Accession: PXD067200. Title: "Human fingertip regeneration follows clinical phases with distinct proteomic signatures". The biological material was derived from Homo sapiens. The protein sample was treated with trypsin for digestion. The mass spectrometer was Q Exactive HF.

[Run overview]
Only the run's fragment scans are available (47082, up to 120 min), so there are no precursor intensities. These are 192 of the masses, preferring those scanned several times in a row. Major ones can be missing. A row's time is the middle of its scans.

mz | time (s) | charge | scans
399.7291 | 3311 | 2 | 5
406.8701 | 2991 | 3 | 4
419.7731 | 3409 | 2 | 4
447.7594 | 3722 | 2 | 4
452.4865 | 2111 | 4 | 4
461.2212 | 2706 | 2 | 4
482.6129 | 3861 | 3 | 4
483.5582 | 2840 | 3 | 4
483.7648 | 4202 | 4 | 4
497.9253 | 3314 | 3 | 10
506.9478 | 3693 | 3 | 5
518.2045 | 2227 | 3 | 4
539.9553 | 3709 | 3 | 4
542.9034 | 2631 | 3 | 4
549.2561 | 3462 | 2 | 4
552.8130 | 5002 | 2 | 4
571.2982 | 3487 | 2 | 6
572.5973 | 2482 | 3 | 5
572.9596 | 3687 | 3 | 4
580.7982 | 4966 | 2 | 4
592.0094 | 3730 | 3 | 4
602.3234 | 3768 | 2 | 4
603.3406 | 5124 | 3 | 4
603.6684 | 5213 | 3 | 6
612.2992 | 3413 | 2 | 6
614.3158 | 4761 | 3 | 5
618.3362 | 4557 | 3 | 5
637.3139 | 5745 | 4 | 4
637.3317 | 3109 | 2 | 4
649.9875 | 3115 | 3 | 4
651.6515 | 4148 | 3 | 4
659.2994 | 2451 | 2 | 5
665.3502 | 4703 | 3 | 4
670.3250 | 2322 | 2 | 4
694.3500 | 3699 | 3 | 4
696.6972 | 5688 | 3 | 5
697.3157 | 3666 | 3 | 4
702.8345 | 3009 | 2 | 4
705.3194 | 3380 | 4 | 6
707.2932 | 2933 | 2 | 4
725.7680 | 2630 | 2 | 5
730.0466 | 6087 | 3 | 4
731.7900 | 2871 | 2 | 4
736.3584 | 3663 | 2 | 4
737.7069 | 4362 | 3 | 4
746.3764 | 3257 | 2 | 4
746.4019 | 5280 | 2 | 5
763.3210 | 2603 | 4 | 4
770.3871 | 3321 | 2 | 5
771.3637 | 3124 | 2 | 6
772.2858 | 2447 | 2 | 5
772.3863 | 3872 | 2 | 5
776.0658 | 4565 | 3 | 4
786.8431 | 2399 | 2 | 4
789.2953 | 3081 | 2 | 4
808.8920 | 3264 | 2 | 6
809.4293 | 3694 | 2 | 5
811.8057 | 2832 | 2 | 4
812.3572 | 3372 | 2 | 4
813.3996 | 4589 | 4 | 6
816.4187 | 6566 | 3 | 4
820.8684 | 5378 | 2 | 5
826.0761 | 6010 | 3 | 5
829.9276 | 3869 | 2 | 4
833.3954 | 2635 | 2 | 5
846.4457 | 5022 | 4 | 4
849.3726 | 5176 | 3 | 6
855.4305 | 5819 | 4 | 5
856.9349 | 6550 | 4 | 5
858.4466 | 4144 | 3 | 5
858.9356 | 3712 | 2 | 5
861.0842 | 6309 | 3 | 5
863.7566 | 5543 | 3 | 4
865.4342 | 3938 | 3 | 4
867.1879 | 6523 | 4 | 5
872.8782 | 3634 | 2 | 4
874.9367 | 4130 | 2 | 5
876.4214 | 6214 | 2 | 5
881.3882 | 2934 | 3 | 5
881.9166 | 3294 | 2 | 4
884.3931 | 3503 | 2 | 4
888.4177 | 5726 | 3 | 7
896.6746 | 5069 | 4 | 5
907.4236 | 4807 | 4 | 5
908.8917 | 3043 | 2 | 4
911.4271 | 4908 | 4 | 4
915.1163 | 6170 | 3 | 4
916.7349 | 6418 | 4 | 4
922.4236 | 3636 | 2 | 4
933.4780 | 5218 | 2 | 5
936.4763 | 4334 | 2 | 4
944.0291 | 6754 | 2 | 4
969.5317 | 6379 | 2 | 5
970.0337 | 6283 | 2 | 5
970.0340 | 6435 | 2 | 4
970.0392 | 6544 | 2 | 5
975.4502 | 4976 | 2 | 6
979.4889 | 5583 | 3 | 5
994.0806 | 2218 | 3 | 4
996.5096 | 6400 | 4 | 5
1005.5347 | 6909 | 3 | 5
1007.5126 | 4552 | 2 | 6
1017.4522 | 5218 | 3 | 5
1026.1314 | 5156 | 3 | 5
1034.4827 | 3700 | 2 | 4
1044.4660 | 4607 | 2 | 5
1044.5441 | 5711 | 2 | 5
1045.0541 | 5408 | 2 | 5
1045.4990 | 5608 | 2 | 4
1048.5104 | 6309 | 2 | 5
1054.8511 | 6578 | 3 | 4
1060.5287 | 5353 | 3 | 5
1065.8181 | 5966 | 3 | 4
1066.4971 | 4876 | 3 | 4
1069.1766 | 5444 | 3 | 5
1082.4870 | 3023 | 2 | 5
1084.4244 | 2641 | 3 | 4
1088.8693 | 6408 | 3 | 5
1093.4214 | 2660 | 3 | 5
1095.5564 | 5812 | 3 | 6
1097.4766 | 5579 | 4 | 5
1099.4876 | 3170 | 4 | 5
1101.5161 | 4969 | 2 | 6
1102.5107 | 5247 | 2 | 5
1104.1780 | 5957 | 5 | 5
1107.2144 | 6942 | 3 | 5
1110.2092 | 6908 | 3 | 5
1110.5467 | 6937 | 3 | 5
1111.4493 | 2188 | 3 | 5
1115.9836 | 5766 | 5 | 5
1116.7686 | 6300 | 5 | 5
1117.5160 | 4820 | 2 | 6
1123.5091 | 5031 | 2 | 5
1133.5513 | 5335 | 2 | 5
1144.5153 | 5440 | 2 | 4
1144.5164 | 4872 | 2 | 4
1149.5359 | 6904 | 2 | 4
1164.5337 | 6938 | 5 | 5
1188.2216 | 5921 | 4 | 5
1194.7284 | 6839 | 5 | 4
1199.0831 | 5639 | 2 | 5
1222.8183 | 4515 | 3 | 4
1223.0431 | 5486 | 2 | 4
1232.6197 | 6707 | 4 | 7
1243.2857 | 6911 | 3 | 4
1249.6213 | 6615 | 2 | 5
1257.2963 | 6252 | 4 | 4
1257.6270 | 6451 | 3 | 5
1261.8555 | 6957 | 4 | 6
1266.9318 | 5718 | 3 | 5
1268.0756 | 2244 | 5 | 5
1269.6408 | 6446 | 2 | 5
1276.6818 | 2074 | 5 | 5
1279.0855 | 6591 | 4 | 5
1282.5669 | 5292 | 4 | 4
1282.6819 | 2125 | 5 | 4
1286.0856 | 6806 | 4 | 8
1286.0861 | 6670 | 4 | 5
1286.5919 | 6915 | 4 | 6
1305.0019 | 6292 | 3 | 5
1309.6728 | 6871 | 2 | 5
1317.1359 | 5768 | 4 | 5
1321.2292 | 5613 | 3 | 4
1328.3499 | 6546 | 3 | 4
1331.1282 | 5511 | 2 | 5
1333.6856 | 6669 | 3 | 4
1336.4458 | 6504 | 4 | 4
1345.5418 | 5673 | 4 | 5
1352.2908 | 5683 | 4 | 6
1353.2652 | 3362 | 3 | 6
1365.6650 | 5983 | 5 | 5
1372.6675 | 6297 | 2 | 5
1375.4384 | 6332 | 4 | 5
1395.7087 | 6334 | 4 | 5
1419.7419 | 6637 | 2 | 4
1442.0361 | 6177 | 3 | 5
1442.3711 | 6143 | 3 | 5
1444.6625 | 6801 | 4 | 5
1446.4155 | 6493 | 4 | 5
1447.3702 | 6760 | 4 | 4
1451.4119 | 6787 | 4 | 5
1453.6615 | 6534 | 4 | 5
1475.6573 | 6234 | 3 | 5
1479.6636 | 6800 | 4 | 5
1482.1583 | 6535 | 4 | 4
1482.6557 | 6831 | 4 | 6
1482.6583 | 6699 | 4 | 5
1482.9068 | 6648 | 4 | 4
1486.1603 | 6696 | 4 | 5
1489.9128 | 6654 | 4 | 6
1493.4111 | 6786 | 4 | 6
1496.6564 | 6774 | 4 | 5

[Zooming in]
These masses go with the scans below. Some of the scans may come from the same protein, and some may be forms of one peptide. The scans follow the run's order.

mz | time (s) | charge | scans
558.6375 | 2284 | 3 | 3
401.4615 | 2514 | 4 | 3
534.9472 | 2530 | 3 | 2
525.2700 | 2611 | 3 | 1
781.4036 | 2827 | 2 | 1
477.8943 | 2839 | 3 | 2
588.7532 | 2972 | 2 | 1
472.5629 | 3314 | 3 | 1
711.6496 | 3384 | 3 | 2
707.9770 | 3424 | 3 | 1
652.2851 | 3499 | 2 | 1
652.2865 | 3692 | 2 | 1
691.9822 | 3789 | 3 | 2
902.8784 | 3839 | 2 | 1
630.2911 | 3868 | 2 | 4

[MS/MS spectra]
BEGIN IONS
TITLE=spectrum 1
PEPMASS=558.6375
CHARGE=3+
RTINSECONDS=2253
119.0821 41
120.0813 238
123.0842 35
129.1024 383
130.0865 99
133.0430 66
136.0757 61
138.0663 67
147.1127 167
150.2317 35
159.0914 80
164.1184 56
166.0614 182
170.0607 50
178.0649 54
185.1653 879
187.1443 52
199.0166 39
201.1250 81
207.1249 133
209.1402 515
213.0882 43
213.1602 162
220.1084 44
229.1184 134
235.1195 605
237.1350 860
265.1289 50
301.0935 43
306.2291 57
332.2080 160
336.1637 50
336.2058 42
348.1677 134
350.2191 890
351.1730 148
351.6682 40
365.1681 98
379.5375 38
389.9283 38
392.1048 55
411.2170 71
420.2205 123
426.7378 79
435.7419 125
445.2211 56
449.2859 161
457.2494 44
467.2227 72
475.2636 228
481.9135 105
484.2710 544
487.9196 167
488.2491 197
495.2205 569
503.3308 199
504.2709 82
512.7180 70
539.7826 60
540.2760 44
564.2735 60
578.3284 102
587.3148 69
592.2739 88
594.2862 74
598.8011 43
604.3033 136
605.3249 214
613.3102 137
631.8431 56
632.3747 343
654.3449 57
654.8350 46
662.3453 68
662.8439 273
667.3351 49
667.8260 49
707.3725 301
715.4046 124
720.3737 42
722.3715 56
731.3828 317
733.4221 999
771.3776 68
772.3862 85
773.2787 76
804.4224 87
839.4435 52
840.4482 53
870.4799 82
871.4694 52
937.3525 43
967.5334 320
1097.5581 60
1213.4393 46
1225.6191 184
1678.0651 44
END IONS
Sequence: LVHVEEPHTETVRK
Estimated confidence: high
From: Alpha-2-macroglobulin (A2M, P01023)
Identified fragments:
* 147.1127 = y1
* 503.3308 = y4
* 632.3747 = y5
* 733.4221 = y6
* 870.4799 = y7
* 435.7419 = y7²⁺
* 967.5334 = y8
* 484.2710 = y8²⁺
* 1225.6191 = y10
* 613.3102 = y10²⁺
* 662.8439 = y11²⁺
* 731.3828 = y12²⁺
* 487.9196 = y12³⁺
* 213.1602 = b2
* 350.2191 = b3
* 449.2859 = b4
* 578.3284 = b5
* 707.3725 = b6
* 804.4224 = b7
* 129.1024 = y1-H2O
* 130.0865 = y1-NH3
* 715.4046 = y6-H2O
* 426.7378 = y7-H2O²⁺
* 475.2636 = y8-H2O²⁺
* 539.7826 = y9-H2O²⁺
* 540.2760 = y9-NH3²⁺
* 604.3033 = y10-H2O²⁺
* 722.3715 = y12-H2O²⁺
* 332.2080 = b3-H2O
* 185.1653 = a2
* 201.1250 = int TV
* 207.1249 = int PH-CO
* 209.1402 = int VH-CO
* 229.1184 = int VE
* 235.1195 = int PH
* 237.1350 = int VH
* 336.2058 = int VHV
* 495.2205 = int HVEE
* 488.2491 = y12³⁺ iso1

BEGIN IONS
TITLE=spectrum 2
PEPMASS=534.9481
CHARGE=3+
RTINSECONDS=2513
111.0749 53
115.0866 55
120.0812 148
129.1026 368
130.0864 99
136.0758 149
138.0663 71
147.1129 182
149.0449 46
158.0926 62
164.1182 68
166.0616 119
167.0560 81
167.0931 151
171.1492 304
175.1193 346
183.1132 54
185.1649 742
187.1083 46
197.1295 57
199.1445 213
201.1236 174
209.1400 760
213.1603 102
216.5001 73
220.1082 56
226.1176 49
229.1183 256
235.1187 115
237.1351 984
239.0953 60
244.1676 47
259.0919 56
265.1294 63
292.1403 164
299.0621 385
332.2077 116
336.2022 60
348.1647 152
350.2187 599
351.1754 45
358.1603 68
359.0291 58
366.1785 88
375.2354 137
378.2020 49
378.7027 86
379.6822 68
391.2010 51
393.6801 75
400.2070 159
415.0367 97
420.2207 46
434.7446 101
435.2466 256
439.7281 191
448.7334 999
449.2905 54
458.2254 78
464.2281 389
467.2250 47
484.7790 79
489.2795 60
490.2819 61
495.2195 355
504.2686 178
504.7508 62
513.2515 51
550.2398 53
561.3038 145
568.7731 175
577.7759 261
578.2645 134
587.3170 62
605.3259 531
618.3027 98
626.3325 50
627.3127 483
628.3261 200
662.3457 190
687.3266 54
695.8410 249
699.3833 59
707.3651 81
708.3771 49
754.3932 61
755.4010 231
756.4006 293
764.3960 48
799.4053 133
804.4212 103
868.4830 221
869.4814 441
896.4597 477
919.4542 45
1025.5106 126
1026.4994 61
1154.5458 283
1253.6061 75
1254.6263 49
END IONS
Against scan 1, the neutral mass is about 71.07 Da lighter. Shared peaks include scan 1's b2, b3, b4 and b7. Moved by the same mass, divided by the ion's charge: that scan's y7 to 799.4053 (y6 here), y7²⁺ to 400.2070 (y6²⁺ here), y8 to 896.4597 (y7 here), y8²⁺ to 448.7334 (y7²⁺ here), y10 to 1154.5458 (y9 here).
Sequence: LVHVEEPH(cam)TETVR
Estimated confidence: medium
From: Alpha-2-macroglobulin (A2M, P01023), if the peptide is right
Identified fragments:
* 175.1193 = y1
* 375.2354 = y3
* 605.3259 = y5
* 799.4053 = y6
* 400.2070 = y6²⁺
* 896.4597 = y7
* 448.7334 = y7²⁺
* 1025.5106 = y8
* 513.2515 = y8²⁺
* 1154.5458 = y9
* 577.7759 = y9²⁺
* 1253.6061 = y10
* 627.3127 = y10²⁺
* 695.8410 = y11²⁺
* 464.2281 = y11³⁺
* 213.1603 = b2
* 350.2187 = b3
* 449.2905 = b4
* 804.4212 = b7
* 158.0926 = y1-NH3
* 587.3170 = y5-H2O
* 391.2010 = y6-H2O²⁺
* 439.7281 = y7-H2O²⁺
* 568.7731 = y9-H2O²⁺
* 618.3027 = y10-H2O²⁺
* 687.3266 = y11-NH3²⁺
* 332.2077 = b3-H2O
* 185.1649 = a2
* 183.1132 = int TV-H2O
* 201.1236 = int TV
* 209.1400 = int VH-CO
* 229.1183 = int VE
* 237.1351 = int VH
* 259.0919 = int EE
* 292.1403 = int PH(cam)
* 336.2022 = int VHV
* 348.1647 = int HVE-H2O
* 358.1603 = int VEE
* 366.1785 = int HVE
* 495.2195 = int HVEE

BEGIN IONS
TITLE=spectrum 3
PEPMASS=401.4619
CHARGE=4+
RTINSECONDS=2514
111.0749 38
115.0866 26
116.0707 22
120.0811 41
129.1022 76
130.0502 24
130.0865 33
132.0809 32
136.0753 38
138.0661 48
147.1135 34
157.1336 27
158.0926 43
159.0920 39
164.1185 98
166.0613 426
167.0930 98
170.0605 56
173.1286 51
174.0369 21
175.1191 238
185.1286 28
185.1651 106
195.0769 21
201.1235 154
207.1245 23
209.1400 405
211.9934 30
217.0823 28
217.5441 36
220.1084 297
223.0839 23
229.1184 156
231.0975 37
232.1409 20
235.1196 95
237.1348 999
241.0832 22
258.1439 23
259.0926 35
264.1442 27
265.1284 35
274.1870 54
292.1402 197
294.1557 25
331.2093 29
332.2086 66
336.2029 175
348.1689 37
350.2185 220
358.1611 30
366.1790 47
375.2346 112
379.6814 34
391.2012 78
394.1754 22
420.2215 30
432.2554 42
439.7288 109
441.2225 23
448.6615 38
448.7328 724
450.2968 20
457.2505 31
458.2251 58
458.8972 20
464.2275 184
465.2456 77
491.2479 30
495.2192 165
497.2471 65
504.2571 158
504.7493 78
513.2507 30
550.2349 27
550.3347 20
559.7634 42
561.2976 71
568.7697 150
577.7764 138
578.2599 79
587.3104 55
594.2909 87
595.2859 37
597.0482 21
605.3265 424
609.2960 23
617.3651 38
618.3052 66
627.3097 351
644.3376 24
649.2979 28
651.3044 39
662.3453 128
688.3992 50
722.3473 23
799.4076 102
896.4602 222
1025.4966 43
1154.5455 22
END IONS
Relative to scan 1, the neutral mass is about 71.07 Da lighter. Recurring here: scan 1's b3. Shifted by that mass, divided by the ion's charge: scan 1's y5 to 561.2976 (y4 here), y6 to 662.3453 (y5 here), y7 to 799.4076 (y6 here), y8 to 896.4602 (y7 here), y8²⁺ to 448.7328 (y7²⁺ here).
Sequence: LVHVEEPHTE(cam)TVR
Estimated confidence: medium
Alternatives: LVHVEEPH(cam)TETVR - very low
From: Alpha-2-macroglobulin (A2M, P01023), if the peptide is right
Identified fragments, assuming the first:
* 175.1191 = y1
* 274.1870 = y2
* 375.2346 = y3
* 561.2976 = y4
* 662.3453 = y5
* 799.4076 = y6
* 896.4602 = y7
* 448.7328 = y7²⁺
* 1025.4966 = y8
* 513.2507 = y8²⁺
* 1154.5455 = y9
* 577.7764 = y9²⁺
* 627.3097 = y10²⁺
* 464.2275 = y11³⁺
* 497.2471 = y12³⁺
* 350.2185 = b3
* 158.0926 = y1-NH3
* 644.3376 = y5-H2O
* 391.2012 = y6-H2O²⁺
* 439.7288 = y7-H2O²⁺
* 568.7697 = y9-H2O²⁺
* 618.3052 = y10-H2O²⁺
* 332.2086 = b3-H2O
* 185.1651 = a2
* 336.2029 = int VHV
* 348.1689 = int HVE-H2O
* 358.1611 = int VEE
* 366.1790 = int HVE
* 465.2456 = int VHVE
* 495.2192 = int HVEE
* 722.3473 = int PHTE(cam)TV

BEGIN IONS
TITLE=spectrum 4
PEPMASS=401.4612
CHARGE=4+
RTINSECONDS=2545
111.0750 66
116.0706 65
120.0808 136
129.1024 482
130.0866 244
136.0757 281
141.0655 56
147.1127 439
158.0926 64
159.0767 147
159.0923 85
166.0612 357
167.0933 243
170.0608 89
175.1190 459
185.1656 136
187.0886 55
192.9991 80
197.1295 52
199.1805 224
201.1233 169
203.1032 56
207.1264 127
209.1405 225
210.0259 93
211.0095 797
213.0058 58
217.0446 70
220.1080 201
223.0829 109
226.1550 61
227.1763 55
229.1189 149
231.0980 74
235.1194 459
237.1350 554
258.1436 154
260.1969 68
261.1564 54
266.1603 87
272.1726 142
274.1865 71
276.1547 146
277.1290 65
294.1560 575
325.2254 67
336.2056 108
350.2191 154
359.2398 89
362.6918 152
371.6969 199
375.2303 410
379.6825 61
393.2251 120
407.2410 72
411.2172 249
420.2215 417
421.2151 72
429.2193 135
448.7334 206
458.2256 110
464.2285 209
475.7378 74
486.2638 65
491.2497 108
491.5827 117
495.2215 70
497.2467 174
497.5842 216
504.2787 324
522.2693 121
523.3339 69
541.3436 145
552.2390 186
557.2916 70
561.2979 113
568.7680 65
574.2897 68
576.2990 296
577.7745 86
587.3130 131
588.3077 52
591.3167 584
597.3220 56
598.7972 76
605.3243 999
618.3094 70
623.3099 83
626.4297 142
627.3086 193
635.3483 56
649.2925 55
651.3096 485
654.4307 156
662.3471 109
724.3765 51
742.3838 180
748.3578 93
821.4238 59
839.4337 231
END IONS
Sequence: no peptide assigned

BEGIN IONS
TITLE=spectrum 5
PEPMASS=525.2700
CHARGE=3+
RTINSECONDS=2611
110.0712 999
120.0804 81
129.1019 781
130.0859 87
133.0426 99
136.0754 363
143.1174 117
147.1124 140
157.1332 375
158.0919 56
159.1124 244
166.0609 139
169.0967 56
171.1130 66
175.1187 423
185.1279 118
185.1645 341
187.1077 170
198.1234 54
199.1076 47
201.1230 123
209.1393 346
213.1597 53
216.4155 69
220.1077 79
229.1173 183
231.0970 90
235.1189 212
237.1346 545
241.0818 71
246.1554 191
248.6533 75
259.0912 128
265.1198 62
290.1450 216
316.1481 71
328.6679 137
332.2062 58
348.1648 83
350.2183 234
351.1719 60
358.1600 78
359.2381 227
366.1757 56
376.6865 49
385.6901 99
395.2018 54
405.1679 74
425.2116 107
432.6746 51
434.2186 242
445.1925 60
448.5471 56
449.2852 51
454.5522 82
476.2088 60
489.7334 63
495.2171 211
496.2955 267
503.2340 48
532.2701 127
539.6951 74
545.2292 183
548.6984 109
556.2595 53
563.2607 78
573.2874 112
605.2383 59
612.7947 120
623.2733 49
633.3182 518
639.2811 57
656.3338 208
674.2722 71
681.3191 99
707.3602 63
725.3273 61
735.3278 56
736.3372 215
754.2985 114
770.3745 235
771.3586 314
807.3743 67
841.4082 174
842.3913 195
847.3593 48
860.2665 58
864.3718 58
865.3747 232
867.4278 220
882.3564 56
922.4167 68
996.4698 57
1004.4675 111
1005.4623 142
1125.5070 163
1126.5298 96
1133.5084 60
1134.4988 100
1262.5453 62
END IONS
Compared with scan 1, this peptide measures about 100.10 Da lighter. The peaks in common include scan 1's b2, b3, b4 and b6. Moved by the same mass, divided by the ion's charge: that scan's y5 to 532.2701 (y4 here), y6 to 633.3182 (y5 here), y7 to 770.3745 (y6 here), y7²⁺ to 385.6901 (y6²⁺ here), y8 to 867.4278 (y7 here).
Sequence: LVHVEEPHTET(fo)VR
Estimated confidence: fairly high
From: Alpha-2-macroglobulin (A2M, P01023)
Identified fragments:
* 175.1187 = y1
* 532.2701 = y4
* 633.3182 = y5
* 770.3745 = y6
* 385.6901 = y6²⁺
* 867.4278 = y7
* 434.2186 = y7²⁺
* 996.4698 = y8
* 1125.5070 = y9
* 563.2607 = y9²⁺
* 612.7947 = y10²⁺
* 681.3191 = y11²⁺
* 454.5522 = y11³⁺
* 213.1597 = b2
* 350.2183 = b3
* 449.2852 = b4
* 707.3602 = b6
* 158.0919 = y1-NH3
* 376.6865 = y6-H2O²⁺
* 425.2116 = y7-H2O²⁺
* 489.7334 = y8-H2O²⁺
* 332.2062 = b3-H2O
* 185.1645 = a2
* 348.1648 = int HVE-H2O
* 358.1600 = int VEE
* 366.1757 = int HVE
* 495.2171 = int HVEE
* 110.0712 = immonium H

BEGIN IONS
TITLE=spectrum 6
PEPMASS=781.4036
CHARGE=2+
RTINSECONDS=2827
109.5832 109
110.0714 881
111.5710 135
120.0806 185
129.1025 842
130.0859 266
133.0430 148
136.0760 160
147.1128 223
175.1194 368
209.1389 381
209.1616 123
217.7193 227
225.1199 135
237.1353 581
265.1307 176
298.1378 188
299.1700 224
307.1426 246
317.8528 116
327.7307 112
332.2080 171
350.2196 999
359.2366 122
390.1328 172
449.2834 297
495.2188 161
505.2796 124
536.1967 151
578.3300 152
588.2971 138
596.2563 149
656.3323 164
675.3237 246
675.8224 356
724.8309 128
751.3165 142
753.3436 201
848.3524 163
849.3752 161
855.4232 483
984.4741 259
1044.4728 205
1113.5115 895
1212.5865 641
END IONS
Sequence: LVHVEEPH(ox)TETVR
Estimated confidence: low
Alternatives: LVHVEEP(ox)HTETVR - very low
From: Alpha-2-macroglobulin (A2M, P01023), if the peptide is right
Identified fragments, assuming the first:
* 175.1194 = y1
* 855.4232 = y7
* 984.4741 = y8
* 1113.5115 = y9
* 1212.5865 = y10
* 675.3237 = y11²⁺
* 350.2196 = b3
* 449.2834 = b4
* 578.3300 = b5
* 588.2971 = y5-NH3
* 332.2080 = b3-H2O
* 209.1389 = int VH-CO
* 237.1353 = int VH
* 495.2188 = int HVEE
* 110.0714 = immonium H
* 675.8224 = y11²⁺ iso1

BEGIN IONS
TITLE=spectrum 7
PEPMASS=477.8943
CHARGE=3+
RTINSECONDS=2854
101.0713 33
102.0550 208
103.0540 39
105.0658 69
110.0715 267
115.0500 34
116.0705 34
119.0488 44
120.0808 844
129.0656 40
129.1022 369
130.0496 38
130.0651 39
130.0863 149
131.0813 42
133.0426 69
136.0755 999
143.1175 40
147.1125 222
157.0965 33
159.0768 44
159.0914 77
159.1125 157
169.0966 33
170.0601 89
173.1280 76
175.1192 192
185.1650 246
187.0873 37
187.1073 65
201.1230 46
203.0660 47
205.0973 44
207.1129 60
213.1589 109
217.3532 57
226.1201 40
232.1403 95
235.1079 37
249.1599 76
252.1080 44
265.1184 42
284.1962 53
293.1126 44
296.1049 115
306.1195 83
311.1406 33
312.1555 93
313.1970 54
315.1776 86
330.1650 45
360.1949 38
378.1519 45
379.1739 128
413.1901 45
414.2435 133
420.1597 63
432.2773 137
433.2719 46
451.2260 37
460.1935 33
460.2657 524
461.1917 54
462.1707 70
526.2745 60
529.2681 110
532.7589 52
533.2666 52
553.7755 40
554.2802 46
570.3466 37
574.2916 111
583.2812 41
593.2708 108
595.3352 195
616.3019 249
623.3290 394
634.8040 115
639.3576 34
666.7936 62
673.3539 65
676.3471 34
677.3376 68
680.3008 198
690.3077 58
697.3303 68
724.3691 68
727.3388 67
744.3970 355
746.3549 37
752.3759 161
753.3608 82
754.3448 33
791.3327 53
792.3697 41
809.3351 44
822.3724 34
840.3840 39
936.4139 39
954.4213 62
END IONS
Sequence: RVGFYESDVM(ox)GR
Estimated confidence: high
From: Alpha-2-macroglobulin (A2M, P01023)
Identified fragments:
* 175.1192 = y1
* 232.1403 = y2
* 379.1739 = y3
* 593.2708 = y5
* 680.3008 = y6
* 809.3351 = y7
* 313.1970 = b3
* 460.2657 = b4
* 623.3290 = b5
* 752.3759 = b6
* 954.4213 = b8
* 315.1776 = y3-CH4SO
* 414.2435 = y4-CH4SO
* 529.2681 = y5-CH4SO
* 616.3019 = y6-CH4SO
* 791.3327 = y7-H2O
* 120.0808 = b2-NH3²⁺
* 822.3724 = b7-NH3
* 936.4139 = b8-H2O
* 595.3352 = a5
* 102.0550 = immonium E
* 136.0755 = immonium Y

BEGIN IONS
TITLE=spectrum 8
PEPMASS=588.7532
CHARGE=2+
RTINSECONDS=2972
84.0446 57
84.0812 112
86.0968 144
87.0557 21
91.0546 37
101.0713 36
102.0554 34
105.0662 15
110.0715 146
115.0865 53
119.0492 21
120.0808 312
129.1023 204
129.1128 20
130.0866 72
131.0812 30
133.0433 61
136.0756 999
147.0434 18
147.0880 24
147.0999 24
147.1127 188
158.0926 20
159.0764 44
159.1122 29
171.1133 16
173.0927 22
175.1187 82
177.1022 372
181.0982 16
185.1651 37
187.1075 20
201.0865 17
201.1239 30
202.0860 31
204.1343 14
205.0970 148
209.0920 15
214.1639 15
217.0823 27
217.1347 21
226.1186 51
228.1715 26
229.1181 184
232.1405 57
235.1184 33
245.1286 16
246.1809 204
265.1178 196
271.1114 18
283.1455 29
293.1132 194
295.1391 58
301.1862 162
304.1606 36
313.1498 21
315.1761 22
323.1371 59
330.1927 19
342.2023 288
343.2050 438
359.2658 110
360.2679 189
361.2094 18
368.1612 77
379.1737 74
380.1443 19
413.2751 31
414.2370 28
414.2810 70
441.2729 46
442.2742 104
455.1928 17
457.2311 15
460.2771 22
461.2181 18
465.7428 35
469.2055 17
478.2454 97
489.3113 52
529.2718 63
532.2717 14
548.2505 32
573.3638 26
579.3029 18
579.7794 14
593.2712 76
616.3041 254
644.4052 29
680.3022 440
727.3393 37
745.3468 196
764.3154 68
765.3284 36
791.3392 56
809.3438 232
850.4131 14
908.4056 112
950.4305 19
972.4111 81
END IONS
Compared with scan 7, this peptide measures about 255.17 Da lighter. Recurring here: scan 7's y1, y2, y3, y5, y6 and y7. Moved by the same mass: that scan's b4 to 205.0970 (b2 here), b5 to 368.1612 (b3 here).
Sequence: GFYESDVM(ox)GR
Estimated confidence: high
From: Alpha-2-macroglobulin (A2M, P01023)
Identified fragments:
* 175.1187 = y1
* 232.1405 = y2
* 379.1737 = y3
* 478.2454 = y4
* 593.2712 = y5
* 680.3022 = y6
* 809.3438 = y7
* 972.4111 = y8
* 205.0970 = b2
* 368.1612 = b3
* 158.0926 = y1-NH3
* 315.1761 = y3-CH4SO
* 461.2181 = y4-NH3
* 529.2718 = y5-CH4SO
* 616.3041 = y6-CH4SO
* 745.3468 = y7-CH4SO
* 791.3392 = y7-H2O
* 908.4056 = y8-CH4SO
* 177.1022 = a2
* 380.1443 = int YES
* 84.0446 = immonium E-H2O
* 102.0554 = immonium E
* 120.0808 = immonium F
* 129.1128 = immonium R
* 136.0756 = immonium Y

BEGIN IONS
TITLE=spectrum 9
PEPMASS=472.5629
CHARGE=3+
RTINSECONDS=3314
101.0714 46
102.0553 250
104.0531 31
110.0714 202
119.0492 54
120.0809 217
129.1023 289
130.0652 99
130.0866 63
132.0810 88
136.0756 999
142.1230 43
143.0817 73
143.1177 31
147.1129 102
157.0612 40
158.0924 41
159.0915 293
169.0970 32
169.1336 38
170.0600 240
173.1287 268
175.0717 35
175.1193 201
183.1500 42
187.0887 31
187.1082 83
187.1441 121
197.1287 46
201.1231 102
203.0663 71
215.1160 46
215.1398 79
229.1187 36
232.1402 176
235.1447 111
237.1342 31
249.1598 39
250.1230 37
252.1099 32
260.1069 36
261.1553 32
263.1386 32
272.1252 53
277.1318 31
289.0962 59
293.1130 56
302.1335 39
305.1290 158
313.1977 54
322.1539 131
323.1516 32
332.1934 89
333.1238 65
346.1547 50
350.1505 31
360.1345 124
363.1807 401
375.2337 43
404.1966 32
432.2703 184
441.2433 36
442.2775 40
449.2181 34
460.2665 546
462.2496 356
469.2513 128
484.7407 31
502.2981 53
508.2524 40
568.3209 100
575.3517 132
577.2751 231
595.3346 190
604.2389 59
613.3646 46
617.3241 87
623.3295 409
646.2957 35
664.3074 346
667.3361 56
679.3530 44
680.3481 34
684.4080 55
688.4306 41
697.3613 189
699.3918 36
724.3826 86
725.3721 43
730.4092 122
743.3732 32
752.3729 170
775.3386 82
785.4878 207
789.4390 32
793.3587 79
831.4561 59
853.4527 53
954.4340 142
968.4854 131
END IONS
Compared with scan 7, this peptide measures about 15.99 Da lighter. The peaks in common include that scan's b3, b4, b5, b6, b8, y1 and y2. Shifted by that mass: that scan's y3 to 363.1807, y5 to 577.2751, y6 to 664.3074.
Sequence: RVGFYESDVMGR
Estimated confidence: high
From: Alpha-2-macroglobulin (A2M, P01023)
Identified fragments:
* 175.1193 = y1
* 232.1402 = y2
* 363.1807 = y3
* 462.2496 = y4
* 577.2751 = y5
* 664.3074 = y6
* 313.1977 = b3
* 460.2665 = b4
* 623.3295 = b5
* 752.3729 = b6
* 954.4340 = b8
* 158.0924 = y1-NH3
* 215.1160 = y2-NH3
* 346.1547 = y3-NH3
* 646.2957 = y6-H2O
* 775.3386 = y7-H2O
* 120.0809 = b2-NH3²⁺
* 432.2703 = a4
* 595.3346 = a5
* 724.3826 = a6
* 175.0717 = int SD-CO
* 203.0663 = int SD
* 293.1130 = int YE
* 302.1335 = int SDV
* 102.0553 = immonium E
* 104.0531 = immonium M
* 136.0756 = immonium Y

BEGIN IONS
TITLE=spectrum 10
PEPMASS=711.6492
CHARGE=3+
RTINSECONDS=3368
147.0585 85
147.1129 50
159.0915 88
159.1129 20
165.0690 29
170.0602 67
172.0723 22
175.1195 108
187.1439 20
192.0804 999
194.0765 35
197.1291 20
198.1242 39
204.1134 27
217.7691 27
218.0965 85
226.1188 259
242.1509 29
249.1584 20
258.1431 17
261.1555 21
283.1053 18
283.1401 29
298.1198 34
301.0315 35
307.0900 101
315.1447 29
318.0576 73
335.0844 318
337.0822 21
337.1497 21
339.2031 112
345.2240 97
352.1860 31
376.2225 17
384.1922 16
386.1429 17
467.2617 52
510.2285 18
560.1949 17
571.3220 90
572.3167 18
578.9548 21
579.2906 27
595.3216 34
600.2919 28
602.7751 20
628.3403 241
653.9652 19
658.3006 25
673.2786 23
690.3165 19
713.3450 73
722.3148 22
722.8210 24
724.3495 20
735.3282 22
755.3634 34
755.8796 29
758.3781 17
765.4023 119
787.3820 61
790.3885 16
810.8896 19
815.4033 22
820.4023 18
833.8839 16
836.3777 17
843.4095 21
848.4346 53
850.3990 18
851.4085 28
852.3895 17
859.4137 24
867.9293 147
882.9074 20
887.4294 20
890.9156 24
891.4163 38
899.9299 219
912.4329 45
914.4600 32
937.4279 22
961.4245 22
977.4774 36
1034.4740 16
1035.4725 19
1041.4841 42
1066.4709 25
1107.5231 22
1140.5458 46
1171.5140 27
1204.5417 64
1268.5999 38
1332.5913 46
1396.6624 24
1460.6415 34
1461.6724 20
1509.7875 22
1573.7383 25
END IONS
Sequence: (carb)-MC(cam)PQLQQYEM(ox)HGPEGLR
Estimated confidence: fairly high
From: Alpha-2-macroglobulin (A2M, P01023)
Identified fragments:
* 175.1195 = y1
* 345.2240 = y3
* 571.3220 = y5
* 628.3403 = y6
* 765.4023 = y7
* 912.4329 = y8
* 1041.4841 = y9
* 1204.5417 = y10
* 602.7751 = y10²⁺
* 1332.5913 = y11
* 1460.6415 = y12
* 1573.7383 = y13
* 787.3820 = y13²⁺
* 851.4085 = y14²⁺
* 899.9299 = y15²⁺
* 600.2919 = y15³⁺
* 335.0844 = b2
* 560.1949 = b4
* 673.2786 = b5
* 848.4346 = y8-CH4SO
* 977.4774 = y9-CH4SO
* 1140.5458 = y10-CH4SO
* 1268.5999 = y11-CH4SO
* 658.3006 = y11-NH3²⁺
* 1396.6624 = y12-CH4SO
* 722.3148 = y12-NH3²⁺
* 867.9293 = y15-CH4SO²⁺
* 890.9156 = y15-H2O²⁺
* 891.4163 = y15-NH3²⁺
* 147.0585 = a1
* 307.0900 = a2
* 690.3165 = prec-CH4SO³⁺
* 339.2031 = int PQL
* 467.2617 = int PQLQ
* 595.3216 = int PQLQQ
* 758.3781 = int PQLQQY
* 722.8210 = y12-NH3²⁺ iso1

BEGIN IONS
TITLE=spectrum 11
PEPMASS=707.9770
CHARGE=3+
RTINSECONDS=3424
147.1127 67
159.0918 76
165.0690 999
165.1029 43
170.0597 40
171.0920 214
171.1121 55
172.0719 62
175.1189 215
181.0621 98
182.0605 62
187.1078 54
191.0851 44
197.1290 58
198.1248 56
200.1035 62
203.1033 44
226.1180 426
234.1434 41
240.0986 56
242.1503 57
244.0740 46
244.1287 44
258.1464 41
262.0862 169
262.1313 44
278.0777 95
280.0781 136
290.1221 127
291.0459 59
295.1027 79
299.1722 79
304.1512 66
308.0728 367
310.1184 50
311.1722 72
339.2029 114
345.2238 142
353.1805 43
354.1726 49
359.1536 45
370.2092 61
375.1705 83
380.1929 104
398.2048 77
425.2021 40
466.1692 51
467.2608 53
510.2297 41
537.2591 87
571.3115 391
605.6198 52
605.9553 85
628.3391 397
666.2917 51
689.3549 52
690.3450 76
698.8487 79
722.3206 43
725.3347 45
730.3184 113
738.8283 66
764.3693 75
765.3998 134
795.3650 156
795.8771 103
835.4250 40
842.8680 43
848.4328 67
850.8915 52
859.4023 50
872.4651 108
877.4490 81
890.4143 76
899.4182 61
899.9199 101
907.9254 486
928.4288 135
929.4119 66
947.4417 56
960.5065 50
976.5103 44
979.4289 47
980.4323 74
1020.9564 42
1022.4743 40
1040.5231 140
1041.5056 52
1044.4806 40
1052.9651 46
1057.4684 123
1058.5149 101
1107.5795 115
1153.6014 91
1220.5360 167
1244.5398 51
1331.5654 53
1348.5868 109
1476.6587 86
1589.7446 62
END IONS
Compared with scan 10, this peptide measures about 11.02 Da lighter. Recurring here: that scan's y1, y3, y5, y6 and y7.
Sequence: M(ox)C(cam)PQLQQYEM(diox)HGPEGLR
Estimated confidence: fairly high
From: Alpha-2-macroglobulin (A2M, P01023)
Identified fragments:
* 175.1189 = y1
* 345.2238 = y3
* 571.3115 = y5
* 628.3391 = y6
* 765.3998 = y7
* 928.4288 = y8
* 1057.4684 = y9
* 1220.5360 = y10
* 1348.5868 = y11
* 1476.6587 = y12
* 738.8283 = y12²⁺
* 1589.7446 = y13
* 795.3650 = y13²⁺
* 859.4023 = y14²⁺
* 907.9254 = y15²⁺
* 605.6198 = y15³⁺
* 308.0728 = b2
* 1331.5654 = y11-NH3
* 666.2917 = y11-NH3²⁺
* 730.3184 = y12-NH3²⁺
* 850.8915 = y14-NH3²⁺
* 899.4182 = y15-NH3²⁺
* 979.4289 = y16-NH3²⁺
* 244.0740 = b2-CH4SO
* 280.0781 = a2
* 339.2029 = int PQL
* 370.2092 = int QLQ
* 467.2608 = int PQLQ
* 605.9553 = y15³⁺ iso1
* 899.9199 = y15-NH3²⁺ iso1

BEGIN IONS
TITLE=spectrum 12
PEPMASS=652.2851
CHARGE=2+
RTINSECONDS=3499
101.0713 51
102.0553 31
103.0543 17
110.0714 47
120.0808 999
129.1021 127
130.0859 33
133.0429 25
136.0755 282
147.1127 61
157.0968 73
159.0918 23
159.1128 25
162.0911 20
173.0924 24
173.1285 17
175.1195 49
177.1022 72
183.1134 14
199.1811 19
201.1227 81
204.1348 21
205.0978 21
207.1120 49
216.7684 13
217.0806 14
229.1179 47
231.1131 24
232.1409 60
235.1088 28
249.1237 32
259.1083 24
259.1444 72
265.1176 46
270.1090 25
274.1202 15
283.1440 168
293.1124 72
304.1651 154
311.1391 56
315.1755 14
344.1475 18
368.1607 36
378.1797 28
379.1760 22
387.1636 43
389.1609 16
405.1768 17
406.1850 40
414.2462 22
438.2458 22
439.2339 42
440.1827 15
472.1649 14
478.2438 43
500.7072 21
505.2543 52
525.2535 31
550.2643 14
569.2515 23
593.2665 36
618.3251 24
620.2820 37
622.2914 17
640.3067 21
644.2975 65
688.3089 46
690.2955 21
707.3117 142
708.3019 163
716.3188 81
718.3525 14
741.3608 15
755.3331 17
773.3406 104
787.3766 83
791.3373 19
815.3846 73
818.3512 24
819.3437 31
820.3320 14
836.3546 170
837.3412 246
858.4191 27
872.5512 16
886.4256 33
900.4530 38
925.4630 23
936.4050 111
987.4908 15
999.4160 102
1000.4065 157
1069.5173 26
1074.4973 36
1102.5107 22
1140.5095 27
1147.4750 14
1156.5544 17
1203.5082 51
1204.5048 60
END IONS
Relative to scan 8, this peptide measures about 127.06 Da heavier. Recurring here: that scan's y1, y2, y3, y4 and y5.
Sequence: VGFYES(fo)DVM(ox)GR
Estimated confidence: fairly high
From: Alpha-2-macroglobulin (A2M, P01023)
Identified fragments:
* 175.1195 = y1
* 232.1409 = y2
* 379.1760 = y3
* 478.2438 = y4
* 593.2665 = y5
* 708.3019 = y6
* 837.3412 = y7
* 1000.4065 = y8
* 500.7072 = y8²⁺
* 1147.4750 = y9
* 1204.5048 = y10
* 157.0968 = b2
* 304.1651 = b3
* 315.1755 = y3-CH4SO
* 414.2462 = y4-CH4SO
* 644.2975 = y6-CH4SO
* 690.2955 = y6-H2O
* 773.3406 = y7-CH4SO
* 936.4050 = y8-CH4SO
* 129.1021 = a2
* 177.1022 = int GF-CO
* 205.0978 = int GF
* 265.1176 = int YE-CO
* 283.1440 = int FY-CO
* 293.1124 = int YE
* 311.1391 = int FY
* 368.1607 = int GFY
* 440.1827 = int FYE
* 102.0553 = immonium E
* 120.0808 = immonium F
* 136.0755 = immonium Y

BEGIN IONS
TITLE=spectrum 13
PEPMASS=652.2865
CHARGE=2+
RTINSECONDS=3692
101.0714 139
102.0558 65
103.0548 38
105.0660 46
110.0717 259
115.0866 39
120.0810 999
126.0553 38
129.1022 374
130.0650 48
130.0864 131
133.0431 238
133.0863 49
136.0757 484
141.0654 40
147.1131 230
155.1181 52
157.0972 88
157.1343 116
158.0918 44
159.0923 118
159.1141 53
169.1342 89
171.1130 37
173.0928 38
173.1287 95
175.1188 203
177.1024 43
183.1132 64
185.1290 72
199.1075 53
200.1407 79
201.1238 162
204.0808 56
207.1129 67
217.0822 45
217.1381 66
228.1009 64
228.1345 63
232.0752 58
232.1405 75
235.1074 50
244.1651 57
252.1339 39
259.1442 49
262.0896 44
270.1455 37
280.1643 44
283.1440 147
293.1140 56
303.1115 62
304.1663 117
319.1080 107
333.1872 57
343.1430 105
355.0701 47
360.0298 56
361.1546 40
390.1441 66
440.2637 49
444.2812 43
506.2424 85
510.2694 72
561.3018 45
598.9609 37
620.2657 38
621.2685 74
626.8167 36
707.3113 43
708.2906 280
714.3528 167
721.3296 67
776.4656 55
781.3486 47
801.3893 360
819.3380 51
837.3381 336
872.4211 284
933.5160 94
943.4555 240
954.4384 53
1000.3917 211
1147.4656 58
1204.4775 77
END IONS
Sequence: unassigned

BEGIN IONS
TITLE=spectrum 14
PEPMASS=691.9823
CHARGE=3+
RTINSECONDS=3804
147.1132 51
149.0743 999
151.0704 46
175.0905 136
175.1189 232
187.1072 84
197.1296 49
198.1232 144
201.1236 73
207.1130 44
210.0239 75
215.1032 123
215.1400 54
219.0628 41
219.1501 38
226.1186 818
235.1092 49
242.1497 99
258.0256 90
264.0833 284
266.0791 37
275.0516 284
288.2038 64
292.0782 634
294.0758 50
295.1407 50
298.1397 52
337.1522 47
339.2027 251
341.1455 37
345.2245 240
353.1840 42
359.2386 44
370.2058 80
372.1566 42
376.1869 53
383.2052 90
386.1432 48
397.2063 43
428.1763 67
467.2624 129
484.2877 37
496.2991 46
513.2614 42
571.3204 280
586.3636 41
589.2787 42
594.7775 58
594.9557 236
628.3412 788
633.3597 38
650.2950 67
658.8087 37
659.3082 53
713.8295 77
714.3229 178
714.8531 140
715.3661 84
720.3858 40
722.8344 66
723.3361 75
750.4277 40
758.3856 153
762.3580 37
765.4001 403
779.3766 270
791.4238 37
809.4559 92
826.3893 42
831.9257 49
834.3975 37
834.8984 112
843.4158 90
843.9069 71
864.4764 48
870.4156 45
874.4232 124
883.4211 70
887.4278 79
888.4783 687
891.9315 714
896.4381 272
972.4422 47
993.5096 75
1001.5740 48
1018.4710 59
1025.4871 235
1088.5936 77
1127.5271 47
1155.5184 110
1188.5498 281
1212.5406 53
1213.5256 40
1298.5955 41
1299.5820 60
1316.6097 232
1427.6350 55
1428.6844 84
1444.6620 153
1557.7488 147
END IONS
Relative to scan 11, the neutral mass is about 47.98 Da lighter. The peaks in common include scan 11's y1, y3, y5, y6 and y7.
Sequence: MC(cam)PQLQQYEMHGPEGLR
Estimated confidence: high
From: Alpha-2-macroglobulin (A2M, P01023)
Identified fragments:
* 175.1189 = y1
* 288.2038 = y2
* 345.2245 = y3
* 571.3204 = y5
* 628.3412 = y6
* 765.4001 = y7
* 383.2052 = y7²⁺
* 896.4381 = y8
* 1025.4871 = y9
* 1188.5498 = y10
* 594.7775 = y10²⁺
* 1316.6097 = y11
* 658.8087 = y11²⁺
* 1444.6620 = y12
* 722.8344 = y12²⁺
* 1557.7488 = y13
* 779.3766 = y13²⁺
* 843.4158 = y14²⁺
* 891.9315 = y15²⁺
* 594.9557 = y15³⁺
* 292.0782 = b2
* 1298.5955 = y11-H2O
* 1299.5820 = y11-NH3
* 650.2950 = y11-NH3²⁺
* 1427.6350 = y12-NH3
* 713.8295 = y12-H2O²⁺
* 714.3229 = y12-NH3²⁺
* 834.3975 = y14-H2O²⁺
* 834.8984 = y14-NH3²⁺
* 883.4211 = y15-NH3²⁺
* 264.0833 = a2
* 198.1232 = int PQ-CO
* 226.1186 = int PQ
* 242.1497 = int QL
* 339.2027 = int PQL
* 341.1455 = int GPEG
* 370.2058 = int QLQ
* 397.2063 = int PEGL
* 467.2624 = int PQLQ
* 758.3856 = int PQLQQY
* 659.3082 = y11²⁺ iso1
* 723.3361 = y12²⁺ iso1

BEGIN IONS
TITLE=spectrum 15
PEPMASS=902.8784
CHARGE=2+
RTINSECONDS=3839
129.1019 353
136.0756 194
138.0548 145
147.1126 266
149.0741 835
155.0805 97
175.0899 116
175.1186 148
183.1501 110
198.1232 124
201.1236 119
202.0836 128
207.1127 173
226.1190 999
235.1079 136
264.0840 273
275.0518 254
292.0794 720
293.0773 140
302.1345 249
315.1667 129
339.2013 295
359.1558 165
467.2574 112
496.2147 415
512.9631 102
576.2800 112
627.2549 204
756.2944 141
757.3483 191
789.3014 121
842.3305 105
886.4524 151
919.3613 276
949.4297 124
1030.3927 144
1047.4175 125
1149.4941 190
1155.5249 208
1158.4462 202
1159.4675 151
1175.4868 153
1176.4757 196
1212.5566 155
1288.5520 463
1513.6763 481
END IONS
Compared with scan 14, this peptide measures about 269.18 Da lighter. Shared peaks include scan 14's b2. Moved by the same mass: that scan's y5 to 302.1345 (y3 here), y6 to 359.1558 (y4 here), y7 to 496.2147 (y5 here), y8 to 627.2549 (y6 here), y9 to 756.2944 (y7 here).
Sequence: MC(cam)PQLQQYEMHGPEG
Estimated confidence: high
From: Alpha-2-macroglobulin (A2M, P01023)
Identified fragments:
* 302.1345 = y3
* 359.1558 = y4
* 496.2147 = y5
* 627.2549 = y6
* 756.2944 = y7
* 919.3613 = y8
* 1047.4175 = y9
* 1175.4868 = y10
* 1288.5520 = y11
* 1513.6763 = y13
* 757.3483 = y13²⁺
* 292.0794 = b2
* 1030.3927 = y9-NH3
* 1158.4462 = y10-NH3
* 264.0840 = a2
* 155.0805 = int GP
* 198.1232 = int PQ-CO
* 226.1190 = int PQ
* 339.2013 = int PQL
* 467.2574 = int PQLQ
* 136.0756 = immonium Y

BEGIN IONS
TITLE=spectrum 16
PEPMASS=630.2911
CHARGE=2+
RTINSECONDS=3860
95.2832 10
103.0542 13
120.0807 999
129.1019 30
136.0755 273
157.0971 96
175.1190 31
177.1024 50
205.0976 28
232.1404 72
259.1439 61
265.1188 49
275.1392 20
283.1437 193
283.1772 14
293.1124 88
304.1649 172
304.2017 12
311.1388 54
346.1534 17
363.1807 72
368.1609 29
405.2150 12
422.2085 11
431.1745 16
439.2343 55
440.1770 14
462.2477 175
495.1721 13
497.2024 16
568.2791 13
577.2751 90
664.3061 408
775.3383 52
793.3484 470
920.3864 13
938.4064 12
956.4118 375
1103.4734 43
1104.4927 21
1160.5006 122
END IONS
Compared with scan 9, the neutral mass is about 156.10 Da lighter. The peaks in common include scan 9's y1, y2, y3, y4, y5 and y6. Moved by the same mass: scan 9's b3 to 157.0971 (b2 here), b4 to 304.1649 (b3 here).
Sequence: VGFYESDVMGR
Estimated confidence: high
From: Alpha-2-macroglobulin (A2M, P01023)
Identified fragments:
* 175.1190 = y1
* 232.1404 = y2
* 363.1807 = y3
* 462.2477 = y4
* 577.2751 = y5
* 664.3061 = y6
* 793.3484 = y7
* 956.4118 = y8
* 1103.4734 = y9
* 1160.5006 = y10
* 157.0971 = b2
* 304.1649 = b3
* 346.1534 = y3-NH3
* 775.3383 = y7-H2O
* 938.4064 = y8-H2O
* 129.1019 = a2
* 177.1024 = int GF-CO
* 205.0976 = int GF
* 265.1188 = int YE-CO
* 283.1437 = int FY-CO
* 293.1124 = int YE
* 311.1388 = int FY
* 368.1609 = int GFY
* 431.1745 = int ESDV
* 440.1770 = int FYE
* 495.1721 = int YESD
* 497.2024 = int GFYE
* 120.0807 = immonium F
* 136.0755 = immonium Y

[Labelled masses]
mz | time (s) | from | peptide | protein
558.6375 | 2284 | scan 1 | LVHVEEPHTETVRK | A2M
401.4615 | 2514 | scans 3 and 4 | LVHVEEPHTE(cam)TVR (uncertain) | A2M, if the peptide is right
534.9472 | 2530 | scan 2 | LVHVEEPH(cam)TETVR (uncertain) | A2M, if the peptide is right
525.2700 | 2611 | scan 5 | LVHVEEPHTET(fo)VR | A2M
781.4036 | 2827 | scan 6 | LVHVEEPH(ox)TETVR (only a guess) | A2M, if the peptide is right
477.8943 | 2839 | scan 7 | RVGFYESDVM(ox)GR | A2M
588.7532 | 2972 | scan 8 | GFYESDVM(ox)GR | A2M
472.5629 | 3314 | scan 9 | RVGFYESDVMGR | A2M
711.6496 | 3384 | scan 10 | (carb)-MC(cam)PQLQQYEM(ox)HGPEGLR | A2M
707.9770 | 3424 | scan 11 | M(ox)C(cam)PQLQQYEM(diox)HGPEGLR | A2M
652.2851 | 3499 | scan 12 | VGFYES(fo)DVM(ox)GR | A2M
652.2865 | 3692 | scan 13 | no label | -
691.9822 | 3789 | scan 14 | MC(cam)PQLQQYEMHGPEGLR | A2M
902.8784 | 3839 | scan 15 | MC(cam)PQLQQYEMHGPEG | A2M
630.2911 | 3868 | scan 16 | VGFYESDVMGR | A2M

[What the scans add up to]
- Scans 1, 5, 7, 8, 9, 10, 11, 12, 14, 15 and 16: 7 peptides of Alpha-2-macroglobulin (A2M, P01023). These scans cover residues 688-715 and 720-733 of its 1474 residues. Scans 2, 3 and 6 may belong here too.